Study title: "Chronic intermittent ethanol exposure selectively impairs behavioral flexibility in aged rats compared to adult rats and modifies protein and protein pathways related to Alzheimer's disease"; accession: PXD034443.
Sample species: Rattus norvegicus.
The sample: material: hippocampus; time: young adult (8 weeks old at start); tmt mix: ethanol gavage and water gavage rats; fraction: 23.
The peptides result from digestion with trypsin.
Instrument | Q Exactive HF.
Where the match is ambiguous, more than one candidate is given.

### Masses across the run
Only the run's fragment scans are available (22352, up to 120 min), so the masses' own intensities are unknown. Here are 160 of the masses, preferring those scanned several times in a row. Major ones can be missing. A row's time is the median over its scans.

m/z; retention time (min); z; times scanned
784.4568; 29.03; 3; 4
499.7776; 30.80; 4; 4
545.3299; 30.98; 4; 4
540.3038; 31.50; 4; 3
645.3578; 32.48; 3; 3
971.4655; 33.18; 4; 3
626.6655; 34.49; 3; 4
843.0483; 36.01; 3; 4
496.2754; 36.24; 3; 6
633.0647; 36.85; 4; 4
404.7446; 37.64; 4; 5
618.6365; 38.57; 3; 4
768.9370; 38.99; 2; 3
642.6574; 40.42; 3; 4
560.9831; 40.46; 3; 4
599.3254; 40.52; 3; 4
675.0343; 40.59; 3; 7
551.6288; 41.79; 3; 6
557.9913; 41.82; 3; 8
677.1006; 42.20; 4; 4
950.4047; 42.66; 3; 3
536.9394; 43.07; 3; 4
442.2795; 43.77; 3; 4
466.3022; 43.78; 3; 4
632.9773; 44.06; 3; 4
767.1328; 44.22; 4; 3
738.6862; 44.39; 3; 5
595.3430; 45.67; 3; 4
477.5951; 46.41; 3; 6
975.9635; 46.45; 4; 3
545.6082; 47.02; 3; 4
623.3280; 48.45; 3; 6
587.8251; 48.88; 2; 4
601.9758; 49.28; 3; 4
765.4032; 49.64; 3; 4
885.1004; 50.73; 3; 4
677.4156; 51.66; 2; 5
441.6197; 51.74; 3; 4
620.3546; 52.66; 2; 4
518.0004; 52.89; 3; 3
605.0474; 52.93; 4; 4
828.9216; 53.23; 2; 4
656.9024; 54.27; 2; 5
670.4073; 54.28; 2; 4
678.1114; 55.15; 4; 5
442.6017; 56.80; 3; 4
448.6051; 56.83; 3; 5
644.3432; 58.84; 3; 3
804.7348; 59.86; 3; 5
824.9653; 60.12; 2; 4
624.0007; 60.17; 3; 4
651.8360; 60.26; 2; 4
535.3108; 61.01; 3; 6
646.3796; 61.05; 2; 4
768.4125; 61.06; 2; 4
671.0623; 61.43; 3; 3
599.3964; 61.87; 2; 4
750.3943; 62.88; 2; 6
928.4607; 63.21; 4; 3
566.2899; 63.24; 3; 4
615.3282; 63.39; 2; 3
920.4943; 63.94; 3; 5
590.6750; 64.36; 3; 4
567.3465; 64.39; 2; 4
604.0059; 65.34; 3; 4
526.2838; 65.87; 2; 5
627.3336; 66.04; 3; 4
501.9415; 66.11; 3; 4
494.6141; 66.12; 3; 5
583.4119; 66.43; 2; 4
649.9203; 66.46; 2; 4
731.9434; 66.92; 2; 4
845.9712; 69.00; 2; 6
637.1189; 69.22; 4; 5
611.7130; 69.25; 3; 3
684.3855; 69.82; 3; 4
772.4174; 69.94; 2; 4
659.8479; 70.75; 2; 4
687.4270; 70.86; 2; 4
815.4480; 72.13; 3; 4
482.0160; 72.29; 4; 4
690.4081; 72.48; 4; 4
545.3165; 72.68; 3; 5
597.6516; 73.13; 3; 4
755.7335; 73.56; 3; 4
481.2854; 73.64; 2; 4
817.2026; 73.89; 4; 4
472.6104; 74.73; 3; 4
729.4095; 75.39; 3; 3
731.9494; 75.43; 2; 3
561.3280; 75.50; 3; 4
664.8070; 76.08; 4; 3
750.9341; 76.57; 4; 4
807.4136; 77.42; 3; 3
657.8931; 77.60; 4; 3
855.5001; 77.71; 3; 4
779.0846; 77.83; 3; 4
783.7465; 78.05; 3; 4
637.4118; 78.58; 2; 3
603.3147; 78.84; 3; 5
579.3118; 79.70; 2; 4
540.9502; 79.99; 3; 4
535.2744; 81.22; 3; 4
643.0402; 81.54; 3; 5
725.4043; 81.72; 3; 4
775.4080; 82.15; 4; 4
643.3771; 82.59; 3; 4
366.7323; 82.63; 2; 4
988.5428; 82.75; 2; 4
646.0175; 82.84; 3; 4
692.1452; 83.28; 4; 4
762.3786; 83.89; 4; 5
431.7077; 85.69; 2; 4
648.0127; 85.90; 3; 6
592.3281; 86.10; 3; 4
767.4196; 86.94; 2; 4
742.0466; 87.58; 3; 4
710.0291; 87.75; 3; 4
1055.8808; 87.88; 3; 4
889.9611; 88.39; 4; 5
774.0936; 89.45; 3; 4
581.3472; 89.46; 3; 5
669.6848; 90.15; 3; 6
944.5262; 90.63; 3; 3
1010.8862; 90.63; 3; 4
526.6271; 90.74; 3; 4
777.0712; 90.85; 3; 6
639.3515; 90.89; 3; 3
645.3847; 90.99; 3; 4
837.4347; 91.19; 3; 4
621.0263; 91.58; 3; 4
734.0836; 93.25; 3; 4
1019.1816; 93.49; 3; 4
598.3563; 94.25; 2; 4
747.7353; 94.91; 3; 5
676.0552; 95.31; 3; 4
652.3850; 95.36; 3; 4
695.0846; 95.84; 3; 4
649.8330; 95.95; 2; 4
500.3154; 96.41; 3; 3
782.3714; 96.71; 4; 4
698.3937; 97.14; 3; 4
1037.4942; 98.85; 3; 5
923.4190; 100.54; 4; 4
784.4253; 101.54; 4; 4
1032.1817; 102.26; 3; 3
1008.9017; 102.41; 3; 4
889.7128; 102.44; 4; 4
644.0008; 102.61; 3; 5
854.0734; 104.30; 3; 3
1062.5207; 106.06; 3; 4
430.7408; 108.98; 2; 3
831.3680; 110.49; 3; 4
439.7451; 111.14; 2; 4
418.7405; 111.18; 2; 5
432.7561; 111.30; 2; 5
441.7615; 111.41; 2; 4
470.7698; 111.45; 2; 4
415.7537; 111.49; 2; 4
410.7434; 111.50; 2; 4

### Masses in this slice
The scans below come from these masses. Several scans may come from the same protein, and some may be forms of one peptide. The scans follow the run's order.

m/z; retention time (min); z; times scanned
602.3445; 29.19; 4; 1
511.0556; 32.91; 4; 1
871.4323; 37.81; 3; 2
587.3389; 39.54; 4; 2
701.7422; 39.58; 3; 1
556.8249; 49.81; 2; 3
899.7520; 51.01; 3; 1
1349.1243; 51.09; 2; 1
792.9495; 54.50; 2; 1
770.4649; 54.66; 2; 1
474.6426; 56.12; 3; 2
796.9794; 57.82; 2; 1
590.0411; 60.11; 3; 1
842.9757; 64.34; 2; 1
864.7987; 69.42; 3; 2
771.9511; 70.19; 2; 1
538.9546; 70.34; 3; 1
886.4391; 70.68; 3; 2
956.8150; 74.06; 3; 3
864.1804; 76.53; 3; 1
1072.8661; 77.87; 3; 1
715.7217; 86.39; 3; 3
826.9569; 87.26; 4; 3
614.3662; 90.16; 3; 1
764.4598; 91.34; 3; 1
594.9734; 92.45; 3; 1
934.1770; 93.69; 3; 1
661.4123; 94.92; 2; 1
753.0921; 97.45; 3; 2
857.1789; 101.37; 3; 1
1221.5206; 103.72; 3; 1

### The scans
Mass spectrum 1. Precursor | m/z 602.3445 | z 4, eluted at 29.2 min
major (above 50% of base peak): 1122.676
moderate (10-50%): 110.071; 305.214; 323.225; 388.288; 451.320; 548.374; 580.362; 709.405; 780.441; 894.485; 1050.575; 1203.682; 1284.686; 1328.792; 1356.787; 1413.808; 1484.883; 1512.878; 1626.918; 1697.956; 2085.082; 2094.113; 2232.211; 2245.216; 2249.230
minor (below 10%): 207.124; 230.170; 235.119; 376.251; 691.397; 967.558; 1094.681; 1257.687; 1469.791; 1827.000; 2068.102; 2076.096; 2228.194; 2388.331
Fragment annotation: {"1122.68": "b5", "1413.81": "b8", "1356.79": "b7", "1626.92": "b10", "580.36": "y2", "451.32": "y1", "894.49": "y5", "709.41": "y3", "1050.58": "y7", "780.44": "y4", "1512.88": "b9", "1203.68": "precursor^2", "1328.79": "a7", "1484.88": "a9", "1697.96": "b11", "305.21": "tag ion", "1284.69": "y9", "110.07": "immonium H", "1094.68": "a5", "1827.00": "b12", "235.12": "internal-PH", "207.12": "internal-PH-28", "376.25": "b1", "691.40": "y3-18"}
What it could be:
  [TMTpro]-AGQEK[TMTpro]PHGVNAEEK[TMTpro] | confident
Source protein: Spen family transcriptional repressor (Spen, F1M816)

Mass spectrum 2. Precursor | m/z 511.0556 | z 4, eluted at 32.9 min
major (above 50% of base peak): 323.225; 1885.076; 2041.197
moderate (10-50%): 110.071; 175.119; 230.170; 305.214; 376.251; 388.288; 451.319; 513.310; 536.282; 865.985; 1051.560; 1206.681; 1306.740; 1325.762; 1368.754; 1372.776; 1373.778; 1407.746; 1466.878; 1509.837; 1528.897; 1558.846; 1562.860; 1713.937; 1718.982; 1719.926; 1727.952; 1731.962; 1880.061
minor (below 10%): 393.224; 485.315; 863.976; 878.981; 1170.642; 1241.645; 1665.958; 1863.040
Fragment annotation: no assignments
What it could be: no peptide assigned

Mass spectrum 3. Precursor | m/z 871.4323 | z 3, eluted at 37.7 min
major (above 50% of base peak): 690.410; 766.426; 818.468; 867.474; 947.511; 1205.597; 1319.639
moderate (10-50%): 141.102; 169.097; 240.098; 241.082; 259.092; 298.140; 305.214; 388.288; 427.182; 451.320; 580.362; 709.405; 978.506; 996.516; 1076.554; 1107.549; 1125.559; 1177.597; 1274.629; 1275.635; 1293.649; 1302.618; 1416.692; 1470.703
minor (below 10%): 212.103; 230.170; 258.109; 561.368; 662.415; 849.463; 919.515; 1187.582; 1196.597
Fragment annotation: {"1319.64": "b8", "766.43": "y4", "690.41": "b3", "947.51": "b5", "867.47": "y5", "818.47": "b4", "1205.60": "b7", "580.36": "y2", "451.32": "y1", "1293.65": "y9", "1076.55": "b6", "996.52": "y6", "298.14": "internal-PAE", "709.41": "y3", "1125.56": "y7", "1302.62": "b8-17", "169.10": "internal-PA", "240.10": "b2-18", "1470.70": "b10-17", "427.18": "internal-PAEE", "259.09": "internal-EE", "1275.64": "y9-18", "978.51": "y6-18", "241.08": "b2-17", "141.10": "internal-PA-28", "1107.55": "y7-18", "1416.69": "b9", "305.21": "tag ion", "1177.60": "a7", "1187.58": "b7-18", "1196.60": "y8", "561.37": "internal-QK[TMTpro]", "258.11": "b2", "662.42": "a3", "849.46": "y5-18", "212.10": "internal-NP", "919.52": "a5"}
What it could be:
  [Acetyl]-SQK[TMTpro]QEEENPAEETGEEK[TMTpro] | confident
Source protein: Alpha-endosulfine (Ensa, P60841)

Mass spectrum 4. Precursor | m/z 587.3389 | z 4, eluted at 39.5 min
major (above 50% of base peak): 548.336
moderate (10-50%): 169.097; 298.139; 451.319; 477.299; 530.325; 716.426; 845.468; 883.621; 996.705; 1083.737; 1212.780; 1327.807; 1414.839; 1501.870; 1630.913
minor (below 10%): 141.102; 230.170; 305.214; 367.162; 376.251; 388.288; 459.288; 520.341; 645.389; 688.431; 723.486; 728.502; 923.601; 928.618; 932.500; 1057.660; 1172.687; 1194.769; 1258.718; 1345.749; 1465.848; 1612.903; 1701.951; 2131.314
Fragment annotation: {"548.34": "b3", "716.43": "b5", "883.62": "y2", "1083.74": "y4", "1501.87": "y8", "1327.81": "y6", "477.30": "b2", "1212.78": "y5", "1414.84": "y7", "451.32": "y1", "845.47": "b6", "298.14": "internal-PAE", "996.71": "y3", "530.33": "b3-18", "169.10": "internal-AP", "1630.91": "y9", "376.25": "b1", "520.34": "a3", "645.39": "b4", "1701.95": "y10", "141.10": "internal-AP-28", "305.21": "tag ion", "1194.77": "y5-18", "459.29": "b2-18", "1612.90": "y9-18", "932.50": "b7", "688.43": "a5"}
What it could be:
  [TMTpro]-ATAPAESSDESIK[TMTpro]K[TMTpro] | confident
Source protein: Kalirin (Kalrn, P97924)

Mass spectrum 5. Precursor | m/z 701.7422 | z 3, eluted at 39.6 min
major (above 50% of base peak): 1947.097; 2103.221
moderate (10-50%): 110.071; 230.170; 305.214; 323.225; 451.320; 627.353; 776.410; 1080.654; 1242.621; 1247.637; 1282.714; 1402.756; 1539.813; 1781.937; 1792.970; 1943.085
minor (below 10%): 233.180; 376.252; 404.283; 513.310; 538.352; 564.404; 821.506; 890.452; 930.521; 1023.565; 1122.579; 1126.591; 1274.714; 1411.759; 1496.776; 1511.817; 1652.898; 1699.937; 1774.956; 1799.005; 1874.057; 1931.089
Fragment annotation: {"2103.22": "precursor", "1539.81": "b8", "451.32": "y1", "1282.71": "b6", "1080.65": "b4", "305.21": "tag ion", "821.51": "y4", "1023.57": "y6", "1411.76": "b7", "1652.90": "b9", "564.40": "y2", "1699.94": "y9", "404.28": "b1", "1511.82": "a8"}
What it could be:
  [TMTpro]-VK[TMTpro]EDSDEQIK[TMTpro] | confident
Source protein: Uveal autoantigen with coiled-coil domains and ankyrin repeats (Uaca, A6J551)

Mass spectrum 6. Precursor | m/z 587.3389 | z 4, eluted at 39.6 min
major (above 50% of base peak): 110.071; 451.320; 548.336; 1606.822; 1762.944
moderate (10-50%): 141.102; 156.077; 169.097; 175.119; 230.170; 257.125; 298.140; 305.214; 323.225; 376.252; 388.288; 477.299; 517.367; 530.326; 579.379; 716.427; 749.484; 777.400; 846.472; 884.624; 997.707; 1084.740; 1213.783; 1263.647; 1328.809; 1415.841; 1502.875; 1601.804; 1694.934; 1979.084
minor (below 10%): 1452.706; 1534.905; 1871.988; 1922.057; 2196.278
The same precursor as scan 4 and at about the same time. Recurring here: that scan's b1, b2, b3, b5 and y1.
Fragment annotation: {"548.34": "b3", "451.32": "y1", "716.43": "b5", "305.21": "tag ion", "477.30": "b2", "298.14": "internal-PAE", "530.33": "b3-18", "376.25": "b1"}
What it could be:
  [TMTpro]-ATAPAESSDESIK[TMTpro]K[TMTpro] | fairly confident
Source protein: Kalirin (Kalrn, P97924)

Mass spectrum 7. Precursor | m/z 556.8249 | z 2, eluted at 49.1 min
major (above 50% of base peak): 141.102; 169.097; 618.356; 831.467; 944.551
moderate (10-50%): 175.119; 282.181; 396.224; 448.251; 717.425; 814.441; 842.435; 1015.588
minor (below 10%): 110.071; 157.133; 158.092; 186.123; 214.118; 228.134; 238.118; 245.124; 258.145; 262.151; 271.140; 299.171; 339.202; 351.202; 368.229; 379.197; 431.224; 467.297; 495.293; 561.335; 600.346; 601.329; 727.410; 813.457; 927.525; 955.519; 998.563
Fragment annotation: no assignments
What it could be: unknown

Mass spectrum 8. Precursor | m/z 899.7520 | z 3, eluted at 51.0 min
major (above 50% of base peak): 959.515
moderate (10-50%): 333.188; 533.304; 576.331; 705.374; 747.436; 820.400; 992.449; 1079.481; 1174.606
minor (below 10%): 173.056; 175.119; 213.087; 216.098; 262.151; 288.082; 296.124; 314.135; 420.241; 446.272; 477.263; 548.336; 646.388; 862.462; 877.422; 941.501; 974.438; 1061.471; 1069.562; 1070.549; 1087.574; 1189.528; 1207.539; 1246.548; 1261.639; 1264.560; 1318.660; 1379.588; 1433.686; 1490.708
Fragment annotation: {"959.52": "y9", "992.45": "b7", "576.33": "b3", "705.37": "b4", "533.30": "y5", "747.44": "y7", "820.40": "b5", "1174.61": "y11", "1079.48": "b8", "333.19": "y3", "1207.54": "b9", "1318.66": "y13", "1087.57": "y10", "877.42": "b6", "1490.71": "y15", "862.46": "y8", "1061.47": "y21^2", "420.24": "b1", "1264.56": "b10", "646.39": "y6", "941.50": "y9-18", "1189.53": "b9-18", "548.34": "a3", "477.26": "b2", "216.10": "internal-SQ", "1379.59": "b11", "314.14": "internal-PDT", "1070.55": "y10-17", "175.12": "y1", "262.15": "y2", "1069.56": "y10-18", "1261.64": "y12", "974.44": "b7-18", "296.12": "internal-PDT-18", "446.27": "y4", "288.08": "internal-DGD", "1433.69": "y14", "173.06": "internal-DG", "213.09": "internal-PD", "1246.55": "b10-18"}
What it could be:
  [TMTpro]-DGVEDGDSQGDGSSQPDTISIASR | confident
Source protein: Kalirin (Kalrn, P97924)

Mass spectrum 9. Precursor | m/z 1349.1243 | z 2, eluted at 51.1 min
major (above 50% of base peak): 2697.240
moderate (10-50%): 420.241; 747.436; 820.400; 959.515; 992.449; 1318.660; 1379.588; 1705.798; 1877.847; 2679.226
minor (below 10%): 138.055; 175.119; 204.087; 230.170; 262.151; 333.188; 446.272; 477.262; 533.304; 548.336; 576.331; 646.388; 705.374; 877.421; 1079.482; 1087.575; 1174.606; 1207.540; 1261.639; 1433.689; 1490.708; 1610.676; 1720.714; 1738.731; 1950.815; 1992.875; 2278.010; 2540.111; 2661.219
The same neutral mass as scan 8, in a different charge state and at about the same time. The peaks in common include that scan's y7, y9, y10, y11, y12, y13, y14 and y15.
Fragment annotation: {"2697.24": "precursor", "1318.66": "y13", "747.44": "y7", "820.40": "b5", "959.52": "y9", "1705.80": "y17", "420.24": "b1", "992.45": "b7", "1379.59": "b11", "1877.85": "y19", "705.37": "b4", "533.30": "y5", "1490.71": "y15", "576.33": "b3", "1207.54": "b9", "1738.73": "b15", "175.12": "y1", "2278.01": "y23", "548.34": "a3", "333.19": "y3", "1174.61": "y11", "477.26": "b2", "1087.58": "y10", "1992.88": "y20", "646.39": "y6", "1433.69": "y14", "1079.48": "b8", "262.15": "y2", "1720.71": "b15-18", "877.42": "b6", "1950.82": "b17", "446.27": "y4", "1261.64": "y12", "1610.68": "b14"}
What it could be:
  [TMTpro]-DGVEDGDSQGDGSSQPDTISIASR | confident
Source protein: Kalirin (Kalrn, P97924)

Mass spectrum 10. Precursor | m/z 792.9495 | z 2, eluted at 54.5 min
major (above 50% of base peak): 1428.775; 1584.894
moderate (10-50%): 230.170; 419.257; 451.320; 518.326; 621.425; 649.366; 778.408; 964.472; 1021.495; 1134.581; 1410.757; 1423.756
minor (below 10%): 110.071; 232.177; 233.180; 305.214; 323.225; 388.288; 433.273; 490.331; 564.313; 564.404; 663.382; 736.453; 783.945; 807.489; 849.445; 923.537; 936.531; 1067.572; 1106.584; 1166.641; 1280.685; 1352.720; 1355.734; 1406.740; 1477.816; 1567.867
Fragment annotation: {"1584.89": "precursor", "621.43": "y3", "964.47": "b6", "451.32": "y1", "778.41": "b4", "419.26": "b1", "1134.58": "b8", "518.33": "b2", "1021.50": "b7", "649.37": "b3", "807.49": "y5", "1067.57": "y7", "305.21": "tag ion", "849.45": "b5", "736.45": "y4", "936.53": "y6", "490.33": "a2", "564.40": "y2", "1166.64": "y8", "1106.58": "a8", "783.95": "precursor-18^2"}
What it could be:
  [TMTpro]-NVMEADGIK[TMTpro] | confident
Source protein: Diacylglycerol kinase (Dgke, A0A096UWG9)

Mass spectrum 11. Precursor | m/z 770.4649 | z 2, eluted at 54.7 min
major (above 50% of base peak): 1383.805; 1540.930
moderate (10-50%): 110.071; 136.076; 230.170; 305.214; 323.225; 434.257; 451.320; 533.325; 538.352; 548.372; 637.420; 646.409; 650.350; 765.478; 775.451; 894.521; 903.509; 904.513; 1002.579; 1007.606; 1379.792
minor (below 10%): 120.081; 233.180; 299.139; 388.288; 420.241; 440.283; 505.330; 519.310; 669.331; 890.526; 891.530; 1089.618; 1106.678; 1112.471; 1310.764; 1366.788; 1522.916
Fragment annotation: {"434.26": "b1", "451.32": "y1", "538.35": "y2", "775.45": "b4", "1002.58": "b6", "533.33": "b2", "646.41": "b3", "305.21": "tag ion", "904.51": "b5 13C", "903.51": "b5", "894.52": "y5", "765.48": "y4", "1007.61": "y6", "637.42": "y3", "1106.68": "y7", "1089.62": "b7", "505.33": "a2"}
What it could be:
  [TMTpro]-EVLEQVSK[TMTpro] | confident
Source protein: Acyl-CoA synthetase short-chain family member 3, mitochondrial (Acss3, A0A0G2K047)

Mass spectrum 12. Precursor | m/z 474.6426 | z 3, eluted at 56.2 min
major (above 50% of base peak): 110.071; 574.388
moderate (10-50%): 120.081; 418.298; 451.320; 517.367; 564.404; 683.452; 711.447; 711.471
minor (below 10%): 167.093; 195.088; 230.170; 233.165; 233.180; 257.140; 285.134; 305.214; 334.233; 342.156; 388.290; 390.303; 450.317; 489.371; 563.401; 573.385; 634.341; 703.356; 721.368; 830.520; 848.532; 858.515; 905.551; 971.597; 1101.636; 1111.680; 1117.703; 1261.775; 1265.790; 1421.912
Fragment annotation: {"110.07": "immonium H", "574.39": "b3", "451.32": "y1", "564.40": "y2", "683.45": "a4", "711.45": "b4", "120.08": "immonium F", "418.30": "b1", "711.47": "y3", "517.37": "b2", "390.30": "a1", "858.52": "b5", "830.52": "y4-18", "167.09": "internal-GH-28", "305.21": "tag ion", "848.53": "y4", "195.09": "internal-GH", "905.55": "y5", "285.13": "internal-HF", "1421.91": "precursor", "342.16": "internal-GHF", "489.37": "a2", "257.14": "internal-HF-28", "971.60": "b6"}
What it could be:
  [TMTpro]-LVGHFIK[TMTpro] | confident
Source protein: Uridine phosphorylase (Upp1, Q499V1)

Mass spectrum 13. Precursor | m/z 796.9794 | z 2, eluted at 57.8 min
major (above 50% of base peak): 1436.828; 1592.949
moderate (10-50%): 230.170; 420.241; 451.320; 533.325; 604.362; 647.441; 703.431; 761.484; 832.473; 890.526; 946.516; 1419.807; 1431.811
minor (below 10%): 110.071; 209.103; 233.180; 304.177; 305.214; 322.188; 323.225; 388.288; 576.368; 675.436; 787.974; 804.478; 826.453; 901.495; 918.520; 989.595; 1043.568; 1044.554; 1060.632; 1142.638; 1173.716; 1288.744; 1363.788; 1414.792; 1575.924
Fragment annotation: {"1592.95": "precursor", "647.44": "y3", "946.52": "b6", "604.36": "b3", "451.32": "y1", "832.47": "b5", "703.43": "b4", "420.24": "b1", "761.48": "y4", "890.53": "y5", "533.33": "b2", "1142.64": "b8", "989.60": "y6", "305.21": "tag ion", "1173.72": "y8", "1060.63": "y7", "918.52": "a6", "1043.57": "b7", "675.44": "a4", "787.97": "precursor-18^2", "576.37": "a3", "804.48": "a5"}
What it could be:
  [TMTpro]-DLAVENPVK[TMTpro] | confident
Source protein: Mitochondrial chaperone BCS1 (Bcs1l, A6JVV4)

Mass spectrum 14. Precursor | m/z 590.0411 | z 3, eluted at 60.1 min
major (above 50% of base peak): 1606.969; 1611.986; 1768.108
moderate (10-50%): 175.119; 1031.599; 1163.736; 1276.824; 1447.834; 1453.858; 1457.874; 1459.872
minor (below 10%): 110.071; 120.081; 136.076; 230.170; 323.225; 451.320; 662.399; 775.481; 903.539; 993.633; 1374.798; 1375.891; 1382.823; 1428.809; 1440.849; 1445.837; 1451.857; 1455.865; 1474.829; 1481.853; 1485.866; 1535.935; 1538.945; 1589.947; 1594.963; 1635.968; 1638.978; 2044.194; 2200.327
Fragment annotation: {"1768.11": "precursor", "1031.60": "y10", "1276.82": "b7", "1163.74": "b6", "175.12": "y1", "662.40": "y6", "120.08": "immonium F", "993.63": "b4", "1375.89": "b8", "775.48": "y7", "903.54": "y8"}
What it could be:
  [TMTpro]-K[TMTpro]GAQLGLVAFR | confident
Source protein: Mitochondrial chaperone BCS1 (Bcs1l, A6JVV4)

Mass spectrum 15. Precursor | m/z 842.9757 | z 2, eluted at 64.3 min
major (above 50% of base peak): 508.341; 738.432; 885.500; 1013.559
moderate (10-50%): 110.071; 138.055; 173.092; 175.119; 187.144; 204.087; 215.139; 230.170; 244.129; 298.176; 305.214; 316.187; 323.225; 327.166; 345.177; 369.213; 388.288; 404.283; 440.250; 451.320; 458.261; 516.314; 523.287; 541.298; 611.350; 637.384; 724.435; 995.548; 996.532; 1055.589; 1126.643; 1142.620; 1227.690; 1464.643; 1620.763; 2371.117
Fragment annotation: {"885.50": "y5", "738.43": "y4", "508.34": "y2", "1013.56": "y6", "451.32": "y1", "187.14": "a2", "637.38": "y3", "996.53": "y6-17", "215.14": "b2", "1126.64": "y7", "369.21": "b4-18", "440.25": "b5-18", "1227.69": "y8", "305.21": "tag ion", "541.30": "b6-18", "298.18": "b3-18", "173.09": "internal-TA", "316.19": "b3", "244.13": "internal-TAA", "995.55": "y6-18", "345.18": "internal-TAAT", "458.26": "b5"}
What it could be:
  TITAATLQFTEGK[TMTpro] | confident
Source protein: Spectrin beta chain (Sptb, A0A8I6AWM3)

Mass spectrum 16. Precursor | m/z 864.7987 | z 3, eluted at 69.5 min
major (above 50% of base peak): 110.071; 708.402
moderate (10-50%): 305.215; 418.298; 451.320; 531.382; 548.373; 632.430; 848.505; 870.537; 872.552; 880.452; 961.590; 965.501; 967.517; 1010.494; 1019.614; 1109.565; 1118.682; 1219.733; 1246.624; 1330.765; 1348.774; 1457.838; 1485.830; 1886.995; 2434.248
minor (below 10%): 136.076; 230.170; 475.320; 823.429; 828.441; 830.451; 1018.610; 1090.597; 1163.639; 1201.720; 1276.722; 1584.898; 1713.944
Fragment annotation: {"708.40": "y3", "110.07": "immonium H", "848.51": "b5", "451.32": "y1", "961.59": "b6", "418.30": "b1", "880.45": "y5", "305.22": "tag ion", "531.38": "b2", "632.43": "b3", "1018.61": "b7", "823.43": "y4"}
What it could be:
  [TMTpro]-LLTSELGVTEHVEGDPC[Carbamidomethyl]K[TMTpro] | confident
Source protein: Kalirin (Kalrn, P97924)

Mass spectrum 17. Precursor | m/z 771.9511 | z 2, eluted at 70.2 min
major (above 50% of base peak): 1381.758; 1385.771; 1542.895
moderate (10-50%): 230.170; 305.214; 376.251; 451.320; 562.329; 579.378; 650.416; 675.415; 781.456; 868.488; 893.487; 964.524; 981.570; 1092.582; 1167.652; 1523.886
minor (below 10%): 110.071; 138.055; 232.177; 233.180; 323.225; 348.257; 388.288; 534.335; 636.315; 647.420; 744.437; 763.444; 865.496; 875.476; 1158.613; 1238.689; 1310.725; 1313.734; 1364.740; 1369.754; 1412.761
Fragment annotation: {"1542.90": "precursor", "376.25": "b1", "868.49": "y5", "562.33": "b2", "675.42": "b3", "451.32": "y1", "964.52": "b6", "650.42": "y3", "1167.65": "y7", "981.57": "y6", "893.49": "b5", "305.21": "tag ion", "781.46": "y4", "579.38": "y2", "1092.58": "b7", "348.26": "a1", "875.48": "b5-18", "534.34": "a2", "744.44": "b4-18", "647.42": "a3", "763.44": "precursor-17^2", "865.50": "a5"}
What it could be:
  [TMTpro]-AWLSMAQK[TMTpro] | confident
Source protein: Spectrin beta chain (Sptb, A0A8I6AWM3)

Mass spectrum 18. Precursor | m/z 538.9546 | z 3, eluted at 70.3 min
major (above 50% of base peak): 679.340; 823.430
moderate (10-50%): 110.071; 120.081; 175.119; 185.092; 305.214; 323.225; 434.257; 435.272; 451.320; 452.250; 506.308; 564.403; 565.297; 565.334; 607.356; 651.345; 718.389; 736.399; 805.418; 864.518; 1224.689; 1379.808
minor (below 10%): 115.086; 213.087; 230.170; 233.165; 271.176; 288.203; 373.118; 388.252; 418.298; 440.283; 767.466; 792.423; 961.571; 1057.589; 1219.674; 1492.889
Fragment annotation: {"679.34": "b3", "823.43": "y7", "434.26": "b1", "607.36": "y5", "736.40": "y6", "565.30": "b2", "120.08": "immonium F", "175.12": "y1", "305.21": "tag ion", "506.31": "y4", "435.27": "y3", "651.35": "a3", "805.42": "y7-18", "718.39": "y6-18", "792.42": "b4", "271.18": "y2-17", "288.20": "y2"}
What it could be:
  [TMTpro]-EMNLSETAFIR | confident
Source protein: Phenazine biosynthesis-like domain-containing protein (Pbld, Q68G31)

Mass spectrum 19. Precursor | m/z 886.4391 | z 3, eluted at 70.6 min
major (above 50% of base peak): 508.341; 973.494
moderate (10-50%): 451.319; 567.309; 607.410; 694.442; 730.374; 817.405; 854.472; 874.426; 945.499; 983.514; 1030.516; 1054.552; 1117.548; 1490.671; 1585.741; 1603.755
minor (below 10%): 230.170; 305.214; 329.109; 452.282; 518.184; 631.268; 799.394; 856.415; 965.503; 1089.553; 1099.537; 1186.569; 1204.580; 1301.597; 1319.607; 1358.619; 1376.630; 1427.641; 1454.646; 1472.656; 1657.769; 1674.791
Fragment annotation: {"508.34": "y2", "973.49": "b6", "1603.76": "b13", "874.43": "b5", "694.44": "y4", "854.47": "y5", "607.41": "y3", "1030.52": "b7", "983.51": "y6", "817.41": "b4", "567.31": "b2", "1054.55": "y7", "451.32": "y1", "1117.55": "b8", "730.37": "b3", "945.50": "a6", "1490.67": "b12", "1585.74": "b13-18", "1472.66": "b12-18", "856.42": "b5-18", "1319.61": "b10", "452.28": "b1", "1099.54": "b8-18", "1657.77": "b14-17", "1376.63": "b11", "799.39": "b4-18", "965.50": "y6-18", "1186.57": "b9-18", "1204.58": "b9", "305.21": "tag ion", "1358.62": "b11-18", "1089.55": "a8", "1301.60": "b10-18", "1674.79": "b14"}
What it could be:
  [TMTpro]-FDYSGVGSSDGNLAEC[Carbamidomethyl]SVGK[TMTpro] | confident
Source protein: Palmitoyl-protein thioesterase ABHD10, mitochondrial (Abhd10, Q5I0K5)

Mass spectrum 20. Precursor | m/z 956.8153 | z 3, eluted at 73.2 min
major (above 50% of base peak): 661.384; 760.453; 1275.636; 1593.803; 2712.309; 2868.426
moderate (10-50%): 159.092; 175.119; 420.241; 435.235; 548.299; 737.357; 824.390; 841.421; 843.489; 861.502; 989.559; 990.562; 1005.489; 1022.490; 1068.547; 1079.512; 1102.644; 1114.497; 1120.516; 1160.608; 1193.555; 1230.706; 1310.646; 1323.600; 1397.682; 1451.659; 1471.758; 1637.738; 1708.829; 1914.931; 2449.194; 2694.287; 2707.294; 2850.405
Fragment annotation: {"760.45": "b4", "661.38": "b3", "1079.51": "y10", "175.12": "y1", "548.30": "b2", "861.50": "b5", "1193.56": "y11", "1102.64": "b7", "1022.49": "y9", "435.24": "y3", "843.49": "b5-18", "1230.71": "b8", "420.24": "b1", "990.56": "b6 13C", "159.09": "immonium W", "824.39": "y7", "737.36": "y6", "989.56": "b6"}
What it could be:
  [TMTpro]-DQLVTQLQWQENGPTSSNTPYR at M+2 | fairly confident
  [TMTpro]-DQLVTQLQWQEN[Deamidated]GPTSSNTPYR at M+1 | doubtful
Source protein: Guanine nucleotide-exchange factor SEC12 (Preb, Q9WTV0)

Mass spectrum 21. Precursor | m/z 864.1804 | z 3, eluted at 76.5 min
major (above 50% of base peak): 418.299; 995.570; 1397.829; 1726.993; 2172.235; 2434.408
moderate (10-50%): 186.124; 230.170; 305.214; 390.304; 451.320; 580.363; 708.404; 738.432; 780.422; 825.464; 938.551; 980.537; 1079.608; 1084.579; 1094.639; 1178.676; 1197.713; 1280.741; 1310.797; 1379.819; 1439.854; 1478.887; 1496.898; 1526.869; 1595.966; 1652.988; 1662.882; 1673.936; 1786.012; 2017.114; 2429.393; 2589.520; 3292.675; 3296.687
Fragment annotation: no assignments
What it could be: unidentified

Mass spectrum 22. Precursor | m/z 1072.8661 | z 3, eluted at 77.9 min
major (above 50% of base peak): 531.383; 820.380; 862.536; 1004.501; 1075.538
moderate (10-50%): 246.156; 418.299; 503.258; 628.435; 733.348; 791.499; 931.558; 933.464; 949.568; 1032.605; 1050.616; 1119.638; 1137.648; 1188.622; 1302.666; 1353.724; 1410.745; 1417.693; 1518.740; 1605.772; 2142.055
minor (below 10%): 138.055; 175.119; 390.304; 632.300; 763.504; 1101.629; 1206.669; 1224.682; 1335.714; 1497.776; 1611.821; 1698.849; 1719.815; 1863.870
Fragment annotation: {"1075.54": "y10", "531.38": "b2", "820.38": "y7", "862.54": "b5", "1004.50": "y9", "933.46": "y8", "791.50": "b4", "418.30": "b1", "949.57": "b6", "1353.72": "b10", "733.35": "y6", "1302.67": "y12", "1050.62": "b7", "1032.61": "b7-18", "1137.65": "b8", "1417.69": "y13", "1188.62": "y11", "1119.64": "b8-18", "628.44": "b3", "1518.74": "y14", "931.56": "b6-18", "1605.77": "y15", "503.26": "y4", "2142.06": "b18", "246.16": "y2", "1410.75": "b11", "175.12": "y1", "1224.68": "b9", "632.30": "y5", "1206.67": "b9-18", "763.50": "a4", "1497.78": "b12", "1335.71": "b10-18", "1863.87": "y18", "1698.85": "b14", "390.30": "a1", "1611.82": "b13", "1719.82": "y16"}
What it could be:
  [TMTpro]-ILPYASTSSEGSNSTDNIAALSTEQEAR | confident
Source protein: NHS-like 2 (Nhsl2, A0ABK0LAX7)

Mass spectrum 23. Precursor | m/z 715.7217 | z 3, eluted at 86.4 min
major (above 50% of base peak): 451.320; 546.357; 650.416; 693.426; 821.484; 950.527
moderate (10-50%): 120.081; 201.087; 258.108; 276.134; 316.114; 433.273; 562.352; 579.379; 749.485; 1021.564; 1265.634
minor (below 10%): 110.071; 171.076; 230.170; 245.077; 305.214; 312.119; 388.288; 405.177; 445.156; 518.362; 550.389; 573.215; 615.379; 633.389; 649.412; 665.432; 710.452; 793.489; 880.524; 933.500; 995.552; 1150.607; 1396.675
Fragment annotation: {"693.43": "b3", "950.53": "b5", "650.42": "y3", "821.48": "b4", "546.36": "b2", "451.32": "y1", "1265.63": "b8", "579.38": "y2", "120.08": "immonium F", "433.27": "b1", "1021.56": "b6", "749.49": "y4", "562.35": "y2-17", "258.11": "internal-QE", "316.11": "internal-AED", "201.09": "internal-EA", "276.13": "internal-FQ", "1150.61": "b7", "445.16": "internal-EAED", "305.21": "tag ion", "245.08": "internal-ED", "405.18": "internal-FQE", "633.39": "y3-17", "933.50": "b5-17", "1396.68": "b9", "793.49": "a4", "518.36": "a2", "665.43": "a3", "995.55": "y6", "880.52": "y5"}
What it could be:
  [TMTpro]-QIFQEAEDMVAQK[TMTpro] | confident
Source protein: Spectrin beta chain (Sptb, A0A8I6AWM3)

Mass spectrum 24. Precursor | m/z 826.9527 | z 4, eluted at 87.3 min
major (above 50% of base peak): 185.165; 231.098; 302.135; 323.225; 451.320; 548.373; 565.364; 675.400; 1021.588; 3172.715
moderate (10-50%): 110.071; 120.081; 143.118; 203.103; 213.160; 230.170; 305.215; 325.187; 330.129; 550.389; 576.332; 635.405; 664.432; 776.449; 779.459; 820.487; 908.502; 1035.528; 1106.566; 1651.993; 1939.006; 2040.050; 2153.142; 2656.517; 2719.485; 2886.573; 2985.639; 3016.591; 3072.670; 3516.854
Fragment annotation: {"451.32": "y1", "675.40": "b4", "548.37": "y2", "1106.57": "b9", "820.49": "y5", "1035.53": "b8", "635.41": "y3", "576.33": "b3", "776.45": "b5", "305.22": "tag ion", "325.19": "internal-PVQ"}
What it could be:
  [TMTpro]-GDVVTGSDAQVSVPVQALTDLQGQSPK[TMTpro] | fairly confident
Source protein: TBC1 domain family member 5 (Tbc1d5, A0A0G2K712)

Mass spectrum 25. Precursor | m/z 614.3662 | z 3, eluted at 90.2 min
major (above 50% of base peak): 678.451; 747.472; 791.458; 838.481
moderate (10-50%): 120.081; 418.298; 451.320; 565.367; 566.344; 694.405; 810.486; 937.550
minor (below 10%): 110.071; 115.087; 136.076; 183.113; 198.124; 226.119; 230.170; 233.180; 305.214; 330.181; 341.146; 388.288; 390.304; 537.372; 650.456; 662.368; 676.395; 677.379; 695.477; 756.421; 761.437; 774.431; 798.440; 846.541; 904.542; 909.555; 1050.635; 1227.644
Fragment annotation: {"791.46": "y4", "838.48": "b4", "678.45": "b3", "937.55": "b5", "565.37": "b2", "566.34": "y2", "451.32": "y1", "418.30": "b1", "694.41": "y3", "810.49": "a4", "120.08": "immonium F", "677.38": "y3-17", "909.56": "a5", "226.12": "internal-PQ", "774.43": "y4-17", "1050.64": "b6", "305.21": "tag ion", "676.40": "y3-18", "904.54": "y5", "198.12": "internal-PQ-28", "650.46": "a3", "390.30": "a1", "341.15": "internal-PQD", "537.37": "a2"}
What it could be:
  [TMTpro]-LFLC[Carbamidomethyl]VLPQDK[TMTpro] | confident
Source protein: TBC1 domain family member 5 (Tbc1d5, A0A0G2K712)

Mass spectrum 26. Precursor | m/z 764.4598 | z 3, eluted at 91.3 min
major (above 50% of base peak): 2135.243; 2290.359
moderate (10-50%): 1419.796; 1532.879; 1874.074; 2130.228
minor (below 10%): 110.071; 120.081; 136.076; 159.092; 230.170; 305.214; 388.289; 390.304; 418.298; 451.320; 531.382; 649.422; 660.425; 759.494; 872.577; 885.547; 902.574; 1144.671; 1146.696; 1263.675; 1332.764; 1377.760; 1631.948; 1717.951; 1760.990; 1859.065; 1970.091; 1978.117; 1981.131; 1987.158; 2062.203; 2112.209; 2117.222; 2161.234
Fragment annotation: {"1874.07": "y14", "1419.80": "y10", "1532.88": "y11", "451.32": "y1", "418.30": "b1", "1760.99": "y13", "660.43": "b3", "1631.95": "y12", "1146.70": "y7", "759.49": "b4", "885.55": "y5-17", "1332.76": "y9", "649.42": "y3", "305.21": "tag ion", "872.58": "b5", "902.57": "y5", "531.38": "b2", "390.30": "a1"}
What it could be:
  [TMTpro]-LLEVLSGEMLPRPTK[TMTpro] | confident
Source protein: Spectrin beta chain (Sptb, A0A8I6AWM3)

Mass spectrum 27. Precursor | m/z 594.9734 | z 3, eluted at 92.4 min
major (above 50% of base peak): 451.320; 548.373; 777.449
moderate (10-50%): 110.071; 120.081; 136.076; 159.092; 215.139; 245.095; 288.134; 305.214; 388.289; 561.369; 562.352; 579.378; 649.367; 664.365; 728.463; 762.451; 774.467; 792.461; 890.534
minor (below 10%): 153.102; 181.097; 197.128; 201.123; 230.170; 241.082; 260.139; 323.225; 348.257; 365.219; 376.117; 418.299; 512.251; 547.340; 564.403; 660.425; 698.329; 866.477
Fragment annotation: {"451.32": "y1", "159.09": "immonium W", "562.35": "y2-17", "579.38": "y2", "305.21": "tag ion", "215.14": "a2", "561.37": "y2-18", "698.33": "b5-18", "512.25": "b4-18", "376.12": "internal-MED"}
What it could be:
  ELWTWMEDLQK[TMTpro] | tentative
Source protein: Kalirin (Kalrn, P97924), if the peptide is right

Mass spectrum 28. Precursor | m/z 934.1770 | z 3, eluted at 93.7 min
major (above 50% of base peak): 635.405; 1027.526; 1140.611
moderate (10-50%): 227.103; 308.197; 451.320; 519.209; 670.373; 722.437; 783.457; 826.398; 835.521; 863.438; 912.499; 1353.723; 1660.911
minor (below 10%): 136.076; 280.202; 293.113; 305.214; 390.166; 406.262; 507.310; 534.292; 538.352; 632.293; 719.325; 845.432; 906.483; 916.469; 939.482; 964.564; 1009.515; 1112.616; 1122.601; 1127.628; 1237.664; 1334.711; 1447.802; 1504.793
Fragment annotation: {"1027.53": "b6", "1140.61": "b7", "635.41": "y3", "722.44": "y4", "1660.91": "y12", "670.37": "b3", "783.46": "b4", "1353.72": "y9", "308.20": "internal-LPP", "912.50": "b5", "519.21": "internal-PEYE", "227.10": "internal-PE", "835.52": "y5", "451.32": "y1", "1112.62": "a7", "390.17": "internal-PEY", "538.35": "y2", "1237.66": "b8", "1447.80": "b10", "534.29": "internal-PPLPE", "1009.52": "b6-18", "964.56": "y6", "507.31": "b2", "1122.60": "b7-18", "136.08": "immonium Y", "632.29": "internal-PEYEL", "719.33": "internal-PEYELS", "1127.63": "y7", "406.26": "b1", "293.11": "internal-EY", "1334.71": "b9", "305.21": "tag ion"}
What it could be:
  [TMTpro]-TTYLEDLPPLPEYELSPSK[TMTpro] | confident
Source protein: G-rich sequence factor 1 (Grsf1, A0A8I6G4I5)

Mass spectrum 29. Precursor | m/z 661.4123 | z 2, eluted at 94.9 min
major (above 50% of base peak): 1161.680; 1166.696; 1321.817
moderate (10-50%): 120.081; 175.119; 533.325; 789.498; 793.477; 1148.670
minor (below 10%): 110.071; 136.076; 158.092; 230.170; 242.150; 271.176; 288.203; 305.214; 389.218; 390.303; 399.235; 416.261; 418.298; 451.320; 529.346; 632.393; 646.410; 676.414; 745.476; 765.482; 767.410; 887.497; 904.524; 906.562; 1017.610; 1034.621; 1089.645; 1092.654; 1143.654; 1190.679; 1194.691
Fragment annotation: {"1321.82": "precursor", "789.50": "y6", "793.48": "b4", "175.12": "y1", "120.08": "immonium F", "533.33": "b2", "646.41": "b3", "904.52": "y7", "906.56": "b5", "418.30": "b1", "1034.62": "b6", "305.21": "tag ion", "676.41": "y5", "158.09": "y1-17", "271.18": "y2-17", "390.30": "a1", "529.35": "y4", "288.20": "y2", "399.24": "y3-17", "887.50": "y7-17", "765.48": "a4", "389.22": "internal-FLQ", "416.26": "y3"}
What it could be:
  [TMTpro]-LDIFLQLR | confident
Source protein: Kalirin (Kalrn, P97924)

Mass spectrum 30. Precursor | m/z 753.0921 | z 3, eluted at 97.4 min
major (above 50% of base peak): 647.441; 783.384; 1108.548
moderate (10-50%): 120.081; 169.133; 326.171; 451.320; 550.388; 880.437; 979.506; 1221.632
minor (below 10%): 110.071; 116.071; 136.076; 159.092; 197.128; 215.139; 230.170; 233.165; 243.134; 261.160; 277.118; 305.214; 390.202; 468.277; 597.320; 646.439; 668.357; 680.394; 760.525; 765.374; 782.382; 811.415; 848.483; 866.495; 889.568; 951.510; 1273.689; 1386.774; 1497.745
Fragment annotation: {"783.38": "b4", "647.44": "y3", "1108.55": "b7", "880.44": "b5", "979.51": "b6", "451.32": "y1", "120.08": "immonium F", "326.17": "internal-PVE", "1221.63": "b8", "169.13": "internal-PV-28", "550.39": "y2", "277.12": "internal-FE", "668.36": "b3", "760.53": "y4", "197.13": "internal-PV", "765.37": "b4-18", "951.51": "a6", "597.32": "b2", "261.16": "internal-LF", "233.17": "internal-LF-28", "136.08": "immonium Y", "468.28": "b1", "390.20": "internal-ELF", "889.57": "y5", "215.14": "internal-EL-28", "1497.75": "b10", "243.13": "internal-EL", "305.21": "tag ion"}
What it could be:
  [TMTpro]-YEADPVELFEIPVK[TMTpro] | confident
Source protein: Glycerophosphocholine phosphodiesterase GPCPD1 (Gpcpd1, Q80VJ4)

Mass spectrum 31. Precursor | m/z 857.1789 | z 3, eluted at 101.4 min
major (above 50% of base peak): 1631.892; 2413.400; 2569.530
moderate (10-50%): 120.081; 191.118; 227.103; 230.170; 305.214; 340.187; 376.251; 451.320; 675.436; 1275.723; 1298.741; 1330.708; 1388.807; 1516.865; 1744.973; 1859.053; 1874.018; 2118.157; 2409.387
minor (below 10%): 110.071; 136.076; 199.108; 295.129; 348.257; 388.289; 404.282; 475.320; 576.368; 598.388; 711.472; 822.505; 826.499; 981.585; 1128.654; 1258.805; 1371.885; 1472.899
Fragment annotation: {"2569.53": "precursor", "120.08": "immonium F", "451.32": "y1", "305.21": "tag ion", "1859.05": "b11", "376.25": "b1", "675.44": "b4", "576.37": "b3", "475.32": "b2", "598.39": "y2", "711.47": "y3", "348.26": "a1", "826.50": "y4", "1371.89": "y6", "822.51": "b5", "1258.81": "y5"}
What it could be:
  [TMTpro]-AVTVFFNDIK[TMTpro]DIFK[TMTpro] | confident
Source protein: Monocarboxylate transporter 2 (Slc16a7, Q63344)

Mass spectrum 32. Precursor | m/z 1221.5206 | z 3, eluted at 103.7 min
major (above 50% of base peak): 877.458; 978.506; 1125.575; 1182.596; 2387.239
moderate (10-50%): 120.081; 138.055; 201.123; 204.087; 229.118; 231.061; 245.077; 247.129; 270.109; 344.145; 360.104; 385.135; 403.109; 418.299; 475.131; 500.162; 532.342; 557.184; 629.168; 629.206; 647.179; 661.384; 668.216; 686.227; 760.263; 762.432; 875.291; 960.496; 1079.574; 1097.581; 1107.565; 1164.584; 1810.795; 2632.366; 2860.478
Fragment annotation: {"1125.58": "b7", "1182.60": "b8", "978.51": "b6", "877.46": "b5", "1107.57": "b7-18", "661.38": "b3", "960.50": "b6-18", "418.30": "b1", "1097.58": "a7", "120.08": "immonium F", "762.43": "b4", "231.06": "internal-DD", "360.10": "internal-DDE", "500.16": "internal-PGDDD", "629.21": "internal-PGDDDE", "475.13": "internal-DDDE", "532.34": "b2", "385.14": "internal-PGDD", "1164.58": "b8-18", "1810.80": "b14", "247.13": "y2", "344.15": "y3-18", "229.12": "y2-18", "245.08": "internal-DE", "270.11": "internal-PGD", "403.11": "internal-GDDD"}
What it could be:
  [TMTpro]-INETDTFGPGDDDEIQFDDIGDDDEDIDDI | fairly confident
Source protein: Eukaryotic translation initiation factor 1A (Eif1a, Q6VV72)

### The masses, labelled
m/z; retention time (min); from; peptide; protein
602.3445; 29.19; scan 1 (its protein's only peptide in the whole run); [TMTpro]-AGQEK[TMTpro]PHGVNAEEK[TMTpro]; Spen (rests on one peptide)
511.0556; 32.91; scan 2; unknown; -
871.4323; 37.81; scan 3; [Acetyl]-SQK[TMTpro]QEEENPAEETGEEK[TMTpro]; Ensa
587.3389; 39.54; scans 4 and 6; [TMTpro]-ATAPAESSDESIK[TMTpro]K[TMTpro]; Kalrn
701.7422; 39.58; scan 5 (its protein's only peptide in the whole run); [TMTpro]-VK[TMTpro]EDSDEQIK[TMTpro]; Uaca (rests on one peptide)
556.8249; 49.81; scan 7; unknown; -
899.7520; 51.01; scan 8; [TMTpro]-DGVEDGDSQGDGSSQPDTISIASR; Kalrn
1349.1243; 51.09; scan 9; [TMTpro]-DGVEDGDSQGDGSSQPDTISIASR; Kalrn
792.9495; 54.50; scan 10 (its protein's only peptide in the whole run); [TMTpro]-NVMEADGIK[TMTpro]; Dgke (rests on one peptide)
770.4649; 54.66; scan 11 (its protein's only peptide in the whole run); [TMTpro]-EVLEQVSK[TMTpro]; Acss3 (rests on one peptide)
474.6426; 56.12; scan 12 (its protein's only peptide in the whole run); [TMTpro]-LVGHFIK[TMTpro]; Upp1 (rests on one peptide)
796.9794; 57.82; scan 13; [TMTpro]-DLAVENPVK[TMTpro]; Bcs1l
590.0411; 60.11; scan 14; [TMTpro]-K[TMTpro]GAQLGLVAFR; Bcs1l
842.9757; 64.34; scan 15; TITAATLQFTEGK[TMTpro]; Sptb
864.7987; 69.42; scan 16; [TMTpro]-LLTSELGVTEHVEGDPC[Carbamidomethyl]K[TMTpro]; Kalrn
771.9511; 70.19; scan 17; [TMTpro]-AWLSMAQK[TMTpro]; Sptb
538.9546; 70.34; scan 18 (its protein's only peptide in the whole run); [TMTpro]-EMNLSETAFIR; Pbld (rests on one peptide)
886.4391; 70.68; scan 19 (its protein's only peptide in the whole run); [TMTpro]-FDYSGVGSSDGNLAEC[Carbamidomethyl]SVGK[TMTpro]; Abhd10 (rests on one peptide)
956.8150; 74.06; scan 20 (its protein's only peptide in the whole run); [TMTpro]-DQLVTQLQWQENGPTSSNTPYR at M+2; Preb (rests on one peptide)
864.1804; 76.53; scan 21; unknown; -
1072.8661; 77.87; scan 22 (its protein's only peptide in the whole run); [TMTpro]-ILPYASTSSEGSNSTDNIAALSTEQEAR; Nhsl2 (rests on one peptide)
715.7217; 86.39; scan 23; [TMTpro]-QIFQEAEDMVAQK[TMTpro]; Sptb
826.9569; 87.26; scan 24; [TMTpro]-GDVVTGSDAQVSVPVQALTDLQGQSPK[TMTpro]; Tbc1d5
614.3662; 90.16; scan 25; [TMTpro]-LFLC[Carbamidomethyl]VLPQDK[TMTpro]; Tbc1d5
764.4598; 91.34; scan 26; [TMTpro]-LLEVLSGEMLPRPTK[TMTpro]; Sptb
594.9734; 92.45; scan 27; ELWTWMEDLQK[TMTpro] (uncertain); Kalrn, if the peptide is right
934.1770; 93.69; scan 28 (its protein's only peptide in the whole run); [TMTpro]-TTYLEDLPPLPEYELSPSK[TMTpro]; Grsf1 (rests on one peptide)
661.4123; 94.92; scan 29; [TMTpro]-LDIFLQLR; Kalrn
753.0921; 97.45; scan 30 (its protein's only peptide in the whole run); [TMTpro]-YEADPVELFEIPVK[TMTpro]; Gpcpd1 (rests on one peptide)
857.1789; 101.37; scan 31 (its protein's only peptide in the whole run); [TMTpro]-AVTVFFNDIK[TMTpro]DIFK[TMTpro]; Slc16a7 (rests on one peptide)
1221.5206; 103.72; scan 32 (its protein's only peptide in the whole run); [TMTpro]-INETDTFGPGDDDEIQFDDIGDDDEDIDDI; Eif1a (rests on one peptide)

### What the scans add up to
- Scans 4, 6, 8, 9, 16 and 29: 4 peptides of Kalirin (Kalrn, P97924). These scans cover residues 747-754, 1499-1516, 1583-1606 and 2359-2372 of its 2959 residues. Scan 27 may belong here too.
- Scans 13 and 14: 2 peptides of Mitochondrial chaperone BCS1 (Bcs1l, A6JVV4). These scans cover residues 34-44 and 292-300 of its 418 residues.
- Scans 15, 17, 23 and 26: 4 peptides of Spectrin beta chain (Sptb, A0A8I6AWM3). These scans cover residues 91-105, 586-598, 695-707 and 1075-1082 of its 2329 residues.
- Scans 24 and 25: 2 peptides of TBC1 domain family member 5 (Tbc1d5, A0A0G2K712). These scans cover residues 93-102 and 546-572 of its 827 residues.